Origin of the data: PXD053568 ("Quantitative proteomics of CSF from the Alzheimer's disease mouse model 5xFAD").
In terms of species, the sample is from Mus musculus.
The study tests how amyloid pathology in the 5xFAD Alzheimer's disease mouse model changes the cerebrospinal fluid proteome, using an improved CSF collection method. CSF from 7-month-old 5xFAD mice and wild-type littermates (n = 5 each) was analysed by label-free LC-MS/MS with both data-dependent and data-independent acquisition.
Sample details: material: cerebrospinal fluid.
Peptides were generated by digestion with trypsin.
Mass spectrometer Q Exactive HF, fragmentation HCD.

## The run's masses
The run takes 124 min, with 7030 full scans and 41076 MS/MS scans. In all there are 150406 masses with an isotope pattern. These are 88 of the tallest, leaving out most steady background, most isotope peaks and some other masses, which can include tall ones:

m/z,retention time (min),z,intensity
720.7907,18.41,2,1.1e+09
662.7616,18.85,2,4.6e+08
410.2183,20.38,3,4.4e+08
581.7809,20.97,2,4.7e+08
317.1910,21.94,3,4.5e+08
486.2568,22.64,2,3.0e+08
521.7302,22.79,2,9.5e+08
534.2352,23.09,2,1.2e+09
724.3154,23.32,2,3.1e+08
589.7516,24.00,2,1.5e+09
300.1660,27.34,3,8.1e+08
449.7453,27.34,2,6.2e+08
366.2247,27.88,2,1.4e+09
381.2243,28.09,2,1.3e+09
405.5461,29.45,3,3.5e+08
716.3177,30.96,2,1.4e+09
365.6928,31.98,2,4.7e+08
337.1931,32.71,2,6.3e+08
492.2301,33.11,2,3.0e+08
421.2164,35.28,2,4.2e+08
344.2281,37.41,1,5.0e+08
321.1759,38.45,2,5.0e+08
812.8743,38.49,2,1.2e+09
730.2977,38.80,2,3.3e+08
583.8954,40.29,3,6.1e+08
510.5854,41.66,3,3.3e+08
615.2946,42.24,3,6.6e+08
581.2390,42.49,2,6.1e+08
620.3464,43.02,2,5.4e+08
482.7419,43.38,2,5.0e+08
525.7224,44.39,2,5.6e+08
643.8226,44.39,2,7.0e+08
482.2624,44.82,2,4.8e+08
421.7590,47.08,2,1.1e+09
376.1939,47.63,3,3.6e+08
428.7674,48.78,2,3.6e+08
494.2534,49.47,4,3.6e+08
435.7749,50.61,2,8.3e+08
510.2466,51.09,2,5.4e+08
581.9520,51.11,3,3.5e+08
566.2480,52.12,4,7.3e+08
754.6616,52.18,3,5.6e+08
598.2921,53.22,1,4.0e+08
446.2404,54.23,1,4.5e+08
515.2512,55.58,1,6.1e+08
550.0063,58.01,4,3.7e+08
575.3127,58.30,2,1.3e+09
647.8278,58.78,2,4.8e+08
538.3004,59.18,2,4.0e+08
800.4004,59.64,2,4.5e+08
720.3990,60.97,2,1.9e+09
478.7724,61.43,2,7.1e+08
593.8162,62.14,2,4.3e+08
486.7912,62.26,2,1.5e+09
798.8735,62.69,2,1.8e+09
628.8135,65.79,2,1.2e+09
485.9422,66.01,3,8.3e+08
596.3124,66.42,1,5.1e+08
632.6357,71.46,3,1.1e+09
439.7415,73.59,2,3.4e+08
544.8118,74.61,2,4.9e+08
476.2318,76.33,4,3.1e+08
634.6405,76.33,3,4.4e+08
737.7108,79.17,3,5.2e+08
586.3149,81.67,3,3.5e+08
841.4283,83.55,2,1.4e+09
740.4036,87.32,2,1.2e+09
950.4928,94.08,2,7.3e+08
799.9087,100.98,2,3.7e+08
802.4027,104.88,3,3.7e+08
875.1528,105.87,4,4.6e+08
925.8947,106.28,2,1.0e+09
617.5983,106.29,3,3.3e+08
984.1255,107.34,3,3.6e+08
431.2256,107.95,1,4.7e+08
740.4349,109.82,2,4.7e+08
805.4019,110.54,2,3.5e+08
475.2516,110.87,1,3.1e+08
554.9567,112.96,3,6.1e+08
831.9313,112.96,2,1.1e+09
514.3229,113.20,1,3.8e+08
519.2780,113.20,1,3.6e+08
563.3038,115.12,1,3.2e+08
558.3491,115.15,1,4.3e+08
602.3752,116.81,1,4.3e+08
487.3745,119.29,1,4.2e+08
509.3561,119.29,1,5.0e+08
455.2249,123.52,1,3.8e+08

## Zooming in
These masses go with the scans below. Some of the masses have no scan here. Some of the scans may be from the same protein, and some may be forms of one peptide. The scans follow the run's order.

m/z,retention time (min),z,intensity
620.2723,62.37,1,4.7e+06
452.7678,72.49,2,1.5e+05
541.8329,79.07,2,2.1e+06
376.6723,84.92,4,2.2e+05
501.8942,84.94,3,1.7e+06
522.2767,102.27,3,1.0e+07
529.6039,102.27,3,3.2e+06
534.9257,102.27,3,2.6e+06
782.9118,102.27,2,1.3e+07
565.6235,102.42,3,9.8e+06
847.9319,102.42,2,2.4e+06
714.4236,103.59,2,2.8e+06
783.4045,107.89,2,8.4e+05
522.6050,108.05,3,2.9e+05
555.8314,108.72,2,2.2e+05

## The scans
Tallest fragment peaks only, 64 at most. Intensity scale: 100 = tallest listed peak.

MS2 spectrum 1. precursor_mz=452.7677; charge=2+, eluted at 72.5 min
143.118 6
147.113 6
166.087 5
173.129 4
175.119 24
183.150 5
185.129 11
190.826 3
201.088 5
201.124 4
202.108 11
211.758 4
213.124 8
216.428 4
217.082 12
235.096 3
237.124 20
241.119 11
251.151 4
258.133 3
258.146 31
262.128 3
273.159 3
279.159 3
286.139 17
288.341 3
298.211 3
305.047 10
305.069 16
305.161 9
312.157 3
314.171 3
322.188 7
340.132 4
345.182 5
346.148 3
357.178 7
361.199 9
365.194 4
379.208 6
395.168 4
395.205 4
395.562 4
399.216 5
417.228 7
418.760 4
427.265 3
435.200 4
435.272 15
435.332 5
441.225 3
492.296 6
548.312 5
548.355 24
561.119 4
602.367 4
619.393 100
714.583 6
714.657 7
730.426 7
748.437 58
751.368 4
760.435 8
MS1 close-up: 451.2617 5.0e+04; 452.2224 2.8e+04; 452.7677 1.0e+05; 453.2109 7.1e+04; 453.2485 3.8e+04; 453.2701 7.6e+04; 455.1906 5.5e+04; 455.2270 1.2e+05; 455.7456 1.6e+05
Candidate: [Carbamidomethyl]-VEALIFR
How sure: very likely, 85%
Other candidates: something unlisted (long shot, 15%)
Source protein: Angiotensinogen (Agt, P11859)
Fragment matches:
y1 175.119
internal-AL 185.129
internal-EA 201.088
a2 258.146
b2 286.139
internal-ALI 298.211
y2-NH3 305.161
internal-EAL 314.171
y2 322.188
b3 357.178
y3 435.272
y4 548.355
y5-NH3 602.367
y5 619.393
y6 748.437

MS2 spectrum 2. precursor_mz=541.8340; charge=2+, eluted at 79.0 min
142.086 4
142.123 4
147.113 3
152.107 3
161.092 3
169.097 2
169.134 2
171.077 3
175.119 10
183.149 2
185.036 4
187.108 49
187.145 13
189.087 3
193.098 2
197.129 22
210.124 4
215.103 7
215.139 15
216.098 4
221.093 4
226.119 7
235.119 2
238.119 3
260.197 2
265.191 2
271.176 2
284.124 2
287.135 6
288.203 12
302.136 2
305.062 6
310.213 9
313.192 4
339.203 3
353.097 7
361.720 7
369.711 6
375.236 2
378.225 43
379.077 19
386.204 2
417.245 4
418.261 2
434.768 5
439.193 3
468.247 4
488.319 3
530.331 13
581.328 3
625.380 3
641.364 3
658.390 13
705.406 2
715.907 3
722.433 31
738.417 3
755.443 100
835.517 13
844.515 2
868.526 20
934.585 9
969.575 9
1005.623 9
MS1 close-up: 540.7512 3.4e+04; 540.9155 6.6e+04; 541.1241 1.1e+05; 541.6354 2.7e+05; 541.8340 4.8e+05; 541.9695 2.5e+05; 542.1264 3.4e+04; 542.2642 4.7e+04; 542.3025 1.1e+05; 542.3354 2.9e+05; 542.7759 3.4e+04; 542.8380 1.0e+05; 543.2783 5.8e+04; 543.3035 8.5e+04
Candidate: LTLPQLEIR
How sure: near certain, 99%
Source protein: Angiotensinogen (Agt, P11859)
Fragment matches:
y1 175.119
a2 187.145
b2-H2O 197.129
b2 215.139
internal-PQ 226.119
y2-NH3 271.176
y2 288.203
b3-H2O 310.213
internal-LPQ 339.203
y6-NH3²⁺ 369.711
y6²⁺ 378.225
y3 417.245
y7²⁺ 434.768
internal-PQLE 468.247
y4 530.331
internal-PQLEI 581.328
y5-NH3 641.364
y5 658.390
y6-NH3 738.417
y6 755.443
y7 868.526
y8 969.575

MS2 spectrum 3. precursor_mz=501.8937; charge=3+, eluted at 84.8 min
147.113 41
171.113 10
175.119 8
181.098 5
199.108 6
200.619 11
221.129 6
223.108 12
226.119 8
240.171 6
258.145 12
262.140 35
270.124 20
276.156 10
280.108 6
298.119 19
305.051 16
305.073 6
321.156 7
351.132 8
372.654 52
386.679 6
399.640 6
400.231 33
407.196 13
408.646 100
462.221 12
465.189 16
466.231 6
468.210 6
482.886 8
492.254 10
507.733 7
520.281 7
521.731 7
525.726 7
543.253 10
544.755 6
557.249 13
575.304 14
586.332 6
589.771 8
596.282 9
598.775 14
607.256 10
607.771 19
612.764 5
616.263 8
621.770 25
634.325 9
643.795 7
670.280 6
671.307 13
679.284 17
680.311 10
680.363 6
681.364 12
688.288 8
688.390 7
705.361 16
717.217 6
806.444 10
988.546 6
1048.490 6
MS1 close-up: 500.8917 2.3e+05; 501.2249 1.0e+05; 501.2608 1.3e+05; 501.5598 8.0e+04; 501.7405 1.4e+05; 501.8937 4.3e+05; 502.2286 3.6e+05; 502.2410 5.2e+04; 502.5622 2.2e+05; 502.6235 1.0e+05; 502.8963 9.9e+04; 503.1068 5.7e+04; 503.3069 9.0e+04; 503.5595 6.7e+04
Candidate: GSYNLQDLLAEDK with a calcium ion in place of two protons (+37.947 Da); the site is not settled
How sure: very likely, 90%
Source protein: Angiotensinogen (Agt, P11859)
Fragment matches:
y1 147.113
y2 262.140
y4 462.221
y12³⁺ 482.886
y5 575.304
y10-H2O²⁺ 589.771
y10²⁺ 598.775
y11-H2O²⁺ 671.307
y11²⁺ 680.311
y6 688.390

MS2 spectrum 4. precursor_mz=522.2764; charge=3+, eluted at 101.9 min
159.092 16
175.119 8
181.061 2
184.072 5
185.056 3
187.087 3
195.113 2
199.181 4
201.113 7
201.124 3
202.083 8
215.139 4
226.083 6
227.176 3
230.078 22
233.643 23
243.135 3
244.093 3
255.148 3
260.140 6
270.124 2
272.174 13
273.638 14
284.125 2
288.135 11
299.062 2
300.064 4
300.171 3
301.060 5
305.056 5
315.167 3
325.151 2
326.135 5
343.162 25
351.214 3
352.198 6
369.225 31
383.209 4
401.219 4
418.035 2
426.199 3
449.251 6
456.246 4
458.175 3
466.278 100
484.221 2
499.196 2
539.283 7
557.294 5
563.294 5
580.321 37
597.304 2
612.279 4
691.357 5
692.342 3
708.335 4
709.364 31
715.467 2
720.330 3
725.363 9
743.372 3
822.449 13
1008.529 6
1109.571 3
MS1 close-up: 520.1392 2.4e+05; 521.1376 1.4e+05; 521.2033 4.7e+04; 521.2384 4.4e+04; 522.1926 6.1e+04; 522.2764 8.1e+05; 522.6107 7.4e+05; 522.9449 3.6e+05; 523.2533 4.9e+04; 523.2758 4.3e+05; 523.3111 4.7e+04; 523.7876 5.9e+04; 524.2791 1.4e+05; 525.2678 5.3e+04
Candidate: NDLLTWIENPPPR
How sure: near certain, 99%
Source protein: Angiotensinogen (Agt, P11859)
Fragment matches:
Imm-W 159.092
y1 175.119
internal-PP 195.113
internal-LL-CO 199.181
a2 202.083
internal-LT 215.139
internal-EN-H2O 226.083
internal-LL 227.176
b2 230.078
y4²⁺ 233.643
internal-IE 243.135
internal-EN 244.093
y2-NH3 255.148
internal-TW-CO 260.140
internal-TW-H2O 270.124
y2 272.174
internal-TW 288.135
internal-WI 300.171
a3 315.167
b3-H2O 325.151
b3-NH3 326.135
b3 343.162
y3-H2O 351.214
y3-NH3 352.198
y3 369.225
internal-LTW-H2O 383.209
internal-LTW 401.219
y4-NH3 449.251
b4 456.246
y4 466.278
b5-H2O 539.283
b5 557.294
y5-NH3 563.294
y5 580.321
y6-H2O 691.357
y6-NH3 692.342
y6 709.364
b6-H2O 725.363
b6 743.372
y7 822.449
y8 1008.529
y9 1109.571

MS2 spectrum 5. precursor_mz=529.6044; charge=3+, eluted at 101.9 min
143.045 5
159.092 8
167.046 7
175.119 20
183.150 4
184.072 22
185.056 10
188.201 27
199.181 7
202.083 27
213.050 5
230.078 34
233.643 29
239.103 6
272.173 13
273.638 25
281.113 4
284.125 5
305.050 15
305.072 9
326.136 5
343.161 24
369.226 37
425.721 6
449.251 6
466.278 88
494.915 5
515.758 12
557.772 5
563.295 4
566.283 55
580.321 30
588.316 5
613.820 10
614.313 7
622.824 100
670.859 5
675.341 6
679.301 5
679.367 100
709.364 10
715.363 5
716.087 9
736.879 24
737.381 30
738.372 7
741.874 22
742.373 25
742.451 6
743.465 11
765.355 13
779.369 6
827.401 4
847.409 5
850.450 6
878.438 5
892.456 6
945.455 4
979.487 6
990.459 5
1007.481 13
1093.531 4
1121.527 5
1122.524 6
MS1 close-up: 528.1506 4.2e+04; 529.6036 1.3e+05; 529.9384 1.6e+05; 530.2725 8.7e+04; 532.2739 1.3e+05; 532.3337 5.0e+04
Candidate: no confident match

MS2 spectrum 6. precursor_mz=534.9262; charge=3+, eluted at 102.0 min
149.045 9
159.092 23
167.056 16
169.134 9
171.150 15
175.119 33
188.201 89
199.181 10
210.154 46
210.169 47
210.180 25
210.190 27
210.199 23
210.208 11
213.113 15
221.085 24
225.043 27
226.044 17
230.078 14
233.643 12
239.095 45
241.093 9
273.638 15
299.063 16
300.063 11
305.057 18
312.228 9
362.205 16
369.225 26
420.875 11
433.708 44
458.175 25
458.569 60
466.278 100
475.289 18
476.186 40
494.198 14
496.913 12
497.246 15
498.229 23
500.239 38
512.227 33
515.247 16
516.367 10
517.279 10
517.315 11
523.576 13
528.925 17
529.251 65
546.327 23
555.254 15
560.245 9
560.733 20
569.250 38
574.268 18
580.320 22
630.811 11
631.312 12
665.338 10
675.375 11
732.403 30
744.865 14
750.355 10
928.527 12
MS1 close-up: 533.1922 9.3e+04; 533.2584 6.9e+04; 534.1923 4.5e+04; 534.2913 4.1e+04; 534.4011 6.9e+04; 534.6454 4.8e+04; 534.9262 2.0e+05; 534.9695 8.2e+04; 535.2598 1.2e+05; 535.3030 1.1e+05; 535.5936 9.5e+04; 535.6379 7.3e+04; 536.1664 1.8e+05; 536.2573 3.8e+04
Compared with scan 4, this peptide measures about 37.95 Da heavier. Recurring here: scan 4's b2, y1, y3, y4, y4²⁺ and y5.
Candidate: NDLLTWIENPPPR + a calcium ion in place of two protons (+37.947 Da) (site open)
How sure: very likely, 90%
Source protein: Angiotensinogen (Agt, P11859)
Fragment matches:
Imm-W 159.092
y1 175.119
b2 230.078
y4²⁺ 233.643
y3 369.225
y10³⁺ 420.875
y11³⁺ 458.569
y4 466.278
y12³⁺ 496.913
y12³⁺ 13C 497.246
prec-H2O³⁺ 528.925
prec-NH3³⁺ 529.251
y9²⁺ 574.268
y5 580.320
y10²⁺ 630.811
y10²⁺ 13C 631.312
y12²⁺ 744.865

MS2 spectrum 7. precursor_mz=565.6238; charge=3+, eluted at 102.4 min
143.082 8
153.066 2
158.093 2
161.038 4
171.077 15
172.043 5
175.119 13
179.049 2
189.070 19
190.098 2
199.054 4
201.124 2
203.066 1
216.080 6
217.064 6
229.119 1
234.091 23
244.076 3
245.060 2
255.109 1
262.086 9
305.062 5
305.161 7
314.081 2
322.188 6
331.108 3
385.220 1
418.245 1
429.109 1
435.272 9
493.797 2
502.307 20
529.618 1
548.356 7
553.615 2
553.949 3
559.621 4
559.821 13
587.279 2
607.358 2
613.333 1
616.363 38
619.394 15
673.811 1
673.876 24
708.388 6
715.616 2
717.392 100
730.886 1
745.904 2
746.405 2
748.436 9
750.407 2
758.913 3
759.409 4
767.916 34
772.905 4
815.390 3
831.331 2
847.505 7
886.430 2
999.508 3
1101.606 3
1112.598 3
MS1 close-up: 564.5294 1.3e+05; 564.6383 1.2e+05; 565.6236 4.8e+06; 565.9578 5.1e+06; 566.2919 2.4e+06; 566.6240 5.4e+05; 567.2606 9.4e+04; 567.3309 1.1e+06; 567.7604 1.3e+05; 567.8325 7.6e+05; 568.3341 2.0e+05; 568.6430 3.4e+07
Compared with scan 1, the neutral mass is about 790.33 Da heavier. Shared peaks include that scan's y1, y2, y3, y4, y5 and y6.
Candidate: C[Carbamidomethyl]TSDLDRVEALIFR
How sure: near certain, 99%
Source protein: Angiotensinogen (Agt, P11859)
Fragment matches:
y1-NH3 158.093
y1 175.119
internal-DL-CO 201.124
internal-SD 203.066
internal-DL 229.119
a2 234.091
b2-H2O 244.076
b2 262.086
y2-NH3 305.161
y2 322.188
b3-H2O 331.108
internal-LDR 385.220
y3-NH3 418.245
y3 435.272
y8-NH3²⁺ 493.797
y8²⁺ 502.307
y4 548.356
prec-H2O³⁺ 559.621
y9²⁺ 559.821
y10-H2O²⁺ 607.358
y10²⁺ 616.363
y5 619.394
y11²⁺ 673.876
y12-H2O²⁺ 708.388
y12²⁺ 717.392
y6 748.436
y13-H2O²⁺ 758.913
y13-NH3²⁺ 759.409
y13²⁺ 767.916
b7-NH3 831.331
y7 847.505
y9-NH3 1101.606

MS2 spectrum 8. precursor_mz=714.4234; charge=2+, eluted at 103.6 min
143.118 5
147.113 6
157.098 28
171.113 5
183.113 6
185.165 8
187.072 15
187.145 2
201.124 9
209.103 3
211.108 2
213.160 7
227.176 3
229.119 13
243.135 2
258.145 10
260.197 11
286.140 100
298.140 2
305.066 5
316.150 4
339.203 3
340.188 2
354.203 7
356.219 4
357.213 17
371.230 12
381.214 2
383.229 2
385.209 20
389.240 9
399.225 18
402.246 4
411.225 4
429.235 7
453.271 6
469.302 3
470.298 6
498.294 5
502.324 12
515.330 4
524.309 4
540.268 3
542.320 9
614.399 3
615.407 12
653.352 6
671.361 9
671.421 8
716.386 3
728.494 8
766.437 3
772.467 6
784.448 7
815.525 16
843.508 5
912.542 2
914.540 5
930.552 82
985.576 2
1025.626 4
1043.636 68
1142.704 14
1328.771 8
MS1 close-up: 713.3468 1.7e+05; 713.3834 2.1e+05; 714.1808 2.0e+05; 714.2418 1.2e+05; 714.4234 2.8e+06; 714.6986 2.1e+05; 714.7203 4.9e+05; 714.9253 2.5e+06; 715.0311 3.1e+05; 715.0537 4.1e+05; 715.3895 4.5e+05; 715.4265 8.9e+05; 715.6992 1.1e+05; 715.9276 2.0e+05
Candidate: VGEVLN[Deamidated]SILLELK
How sure: near certain, 99%
Source protein: Angiotensinogen (Agt, P11859)
Fragment matches:
y1 147.113
b2 157.098
internal-SI-H2O 183.113
internal-VL-CO 185.165
internal-GE 187.072
internal-SI 201.124
internal-EV-H2O 211.108
internal-VL 213.160
internal-IL 227.176
internal-EV 229.119
internal-LE 243.135
a3 258.145
y2 260.197
b3 286.140
internal-LN[Deamidated]S-H2O 298.140
internal-LN[Deamidated]S 316.150
internal-LLE 356.219
a4 357.213
y3-H2O 371.230
b4 385.209
y3 389.240
internal-GEVL 399.225
internal-LN[Deamidated]SI 429.235
internal-ILLE 469.302
a5 470.298
b5 498.294
y4 502.324
y5 615.407
y6 728.494
y7 815.525
y8-H2O 912.542
y8 930.552
y9-H2O 1025.626
y9 1043.636
y10 1142.704
y12 1328.771

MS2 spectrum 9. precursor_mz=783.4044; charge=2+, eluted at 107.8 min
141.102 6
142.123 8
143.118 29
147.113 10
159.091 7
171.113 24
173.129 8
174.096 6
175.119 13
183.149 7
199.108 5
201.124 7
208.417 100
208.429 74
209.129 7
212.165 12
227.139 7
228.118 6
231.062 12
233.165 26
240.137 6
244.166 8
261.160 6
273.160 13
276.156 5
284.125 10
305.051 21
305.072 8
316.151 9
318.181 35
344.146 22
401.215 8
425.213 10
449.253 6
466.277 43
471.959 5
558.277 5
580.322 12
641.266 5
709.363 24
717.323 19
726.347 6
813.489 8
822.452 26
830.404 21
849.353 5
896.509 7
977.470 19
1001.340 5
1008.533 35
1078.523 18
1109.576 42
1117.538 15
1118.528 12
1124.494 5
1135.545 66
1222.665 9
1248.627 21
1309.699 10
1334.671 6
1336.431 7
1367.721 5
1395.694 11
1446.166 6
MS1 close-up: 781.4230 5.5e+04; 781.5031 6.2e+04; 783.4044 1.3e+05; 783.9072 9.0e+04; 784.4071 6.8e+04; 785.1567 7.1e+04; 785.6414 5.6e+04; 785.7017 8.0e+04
Compared with scan 4, this peptide measures about 0.99 Da heavier. Recurring here: that scan's y1, y4, y5, y6, y7, y8 and y9. Moved by the same mass: that scan's b2 to 231.062, b3 to 344.146, b5 to 558.277.
Candidate: N[Deamidated]DLLTWIENPPPR
How sure: near certain, 98%
Source protein: Angiotensinogen (Agt, P11859)
Fragment matches:
Imm-W 159.091
y1 175.119
b2 231.062
a3 316.151
b3 344.146
y4-NH3 449.253
y4 466.277
b5 558.277
y5 580.322
y6 709.363
b6-H2O 726.347
y7 822.452
y8 1008.533
y9 1109.576
y10 1222.665

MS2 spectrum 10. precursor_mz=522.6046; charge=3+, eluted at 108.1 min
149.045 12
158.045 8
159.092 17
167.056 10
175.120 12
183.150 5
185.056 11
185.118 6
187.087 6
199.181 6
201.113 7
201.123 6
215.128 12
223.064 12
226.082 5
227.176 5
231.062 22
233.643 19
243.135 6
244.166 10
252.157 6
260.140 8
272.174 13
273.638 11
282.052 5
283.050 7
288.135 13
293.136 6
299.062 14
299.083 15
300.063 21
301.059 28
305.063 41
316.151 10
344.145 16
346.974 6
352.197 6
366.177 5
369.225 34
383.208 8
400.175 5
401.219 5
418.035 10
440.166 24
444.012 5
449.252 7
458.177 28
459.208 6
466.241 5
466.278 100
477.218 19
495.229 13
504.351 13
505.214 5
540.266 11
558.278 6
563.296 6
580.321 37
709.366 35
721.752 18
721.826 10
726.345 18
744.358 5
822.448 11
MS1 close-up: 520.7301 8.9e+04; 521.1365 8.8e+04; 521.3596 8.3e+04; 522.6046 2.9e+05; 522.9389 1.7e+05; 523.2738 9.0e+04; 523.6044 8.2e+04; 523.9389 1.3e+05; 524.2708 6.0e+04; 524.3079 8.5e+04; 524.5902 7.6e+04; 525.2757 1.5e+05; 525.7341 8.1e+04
The same neutral mass as scan 9, in a different charge state and at about the same time. Shared peaks include scan 9's b2, b3, b5, y1, y4, y5, y6 and y7.
Candidate: N[Deamidated]DLLTWIENPPPR
How sure: near certain, 98%
Source protein: Angiotensinogen (Agt, P11859)
Fragment matches:
Imm-W 159.092
y1 175.120
y3²⁺ 185.118
internal-LL-CO 199.181
internal-LL 227.176
b2 231.062
y4²⁺ 233.643
internal-IE 243.135
internal-TW-CO 260.140
y2 272.174
internal-TW 288.135
a3 316.151
b3 344.145
y3-NH3 352.197
y3 369.225
internal-LTW-H2O 383.208
internal-LTW 401.219
y4-NH3 449.252
y4 466.278
b5-H2O 540.266
b5 558.278
y5-NH3 563.296
y5 580.321
y6 709.366
b6-H2O 726.345
b6 744.358
y7 822.448

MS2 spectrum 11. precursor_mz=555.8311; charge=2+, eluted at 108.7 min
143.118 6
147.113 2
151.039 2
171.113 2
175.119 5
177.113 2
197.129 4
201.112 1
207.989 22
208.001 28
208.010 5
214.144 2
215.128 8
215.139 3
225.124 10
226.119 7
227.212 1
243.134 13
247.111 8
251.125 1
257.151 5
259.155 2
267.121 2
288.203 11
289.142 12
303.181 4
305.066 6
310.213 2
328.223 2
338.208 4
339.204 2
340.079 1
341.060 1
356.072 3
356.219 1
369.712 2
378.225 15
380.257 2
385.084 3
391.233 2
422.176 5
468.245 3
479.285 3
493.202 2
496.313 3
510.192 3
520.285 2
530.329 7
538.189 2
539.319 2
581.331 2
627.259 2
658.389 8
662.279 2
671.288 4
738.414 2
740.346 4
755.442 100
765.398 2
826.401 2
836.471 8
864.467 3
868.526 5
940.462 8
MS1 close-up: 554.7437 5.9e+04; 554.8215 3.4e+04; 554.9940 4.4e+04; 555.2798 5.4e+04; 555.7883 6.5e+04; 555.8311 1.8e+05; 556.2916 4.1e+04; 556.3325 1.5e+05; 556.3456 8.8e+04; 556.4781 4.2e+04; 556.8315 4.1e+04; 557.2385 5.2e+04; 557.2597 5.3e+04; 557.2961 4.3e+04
Compared with scan 2, the neutral mass is about 27.99 Da heavier. Shared peaks include that scan's y1, y2, y4, y5, y6, y6²⁺ and y7. Moved by the same mass: scan 2's b2 to 243.134.
Candidate: [Formyl]-LTLPQLEIR
How sure: likely, 80%
Other candidates: LT[Formyl]LPQLEIR (long shot, 5%); something unlisted (long shot, 15%)
Source protein: Angiotensinogen (Agt, P11859)
Fragment matches, taking the likeliest candidate:
y1 175.119
a2 215.139
b2-H2O 225.124
internal-PQ 226.119
b2 243.134
y2 288.203
a3 328.223
b3-H2O 338.208
internal-LPQ 339.204
b3 356.219
y6-NH3²⁺ 369.712
y6²⁺ 378.225
internal-PQLE 468.245
y4 530.329
b5 581.331
y5 658.389
y6-NH3 738.414
y6 755.442
y7 868.526

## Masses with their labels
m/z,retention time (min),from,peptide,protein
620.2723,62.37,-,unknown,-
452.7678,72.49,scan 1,[Carbamidomethyl]-VEALIFR,Agt
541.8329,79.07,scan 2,LTLPQLEIR,Agt
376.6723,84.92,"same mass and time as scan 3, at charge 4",GSYNLQDLLAEDK with a calcium ion in place of two protons (+37.947 Da); the site is not settled,Agt
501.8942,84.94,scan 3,"GSYNLQDLLAEDK and a calcium ion in place of two protons (+37.947 Da), position not fixed by the fragments",Agt
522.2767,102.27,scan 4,NDLLTWIENPPPR,Agt
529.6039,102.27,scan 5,unknown,-
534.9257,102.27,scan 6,NDLLTWIENPPPR with a calcium ion in place of two protons (+37.947 Da) (unlocalised),Agt
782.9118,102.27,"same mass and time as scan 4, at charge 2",NDLLTWIENPPPR,Agt
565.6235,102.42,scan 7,C[Carbamidomethyl]TSDLDRVEALIFR,Agt
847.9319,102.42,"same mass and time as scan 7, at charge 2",C[Carbamidomethyl]TSDLDRVEALIFR,Agt
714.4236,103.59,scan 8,VGEVLN[Deamidated]SILLELK,Agt
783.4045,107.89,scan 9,N[Deamidated]DLLTWIENPPPR,Agt
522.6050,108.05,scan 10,N[Deamidated]DLLTWIENPPPR,Agt
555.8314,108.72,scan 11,[Formyl]-LTLPQLEIR (site uncertain),Agt

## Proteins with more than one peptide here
- Scans 1, 2, 3, 4, 6, 7, 8, 9, 10 and 11: 6 peptides of Angiotensinogen (Agt, P11859). These scans cover residues 340-366, 370-391 and 412-424 of its 477 residues.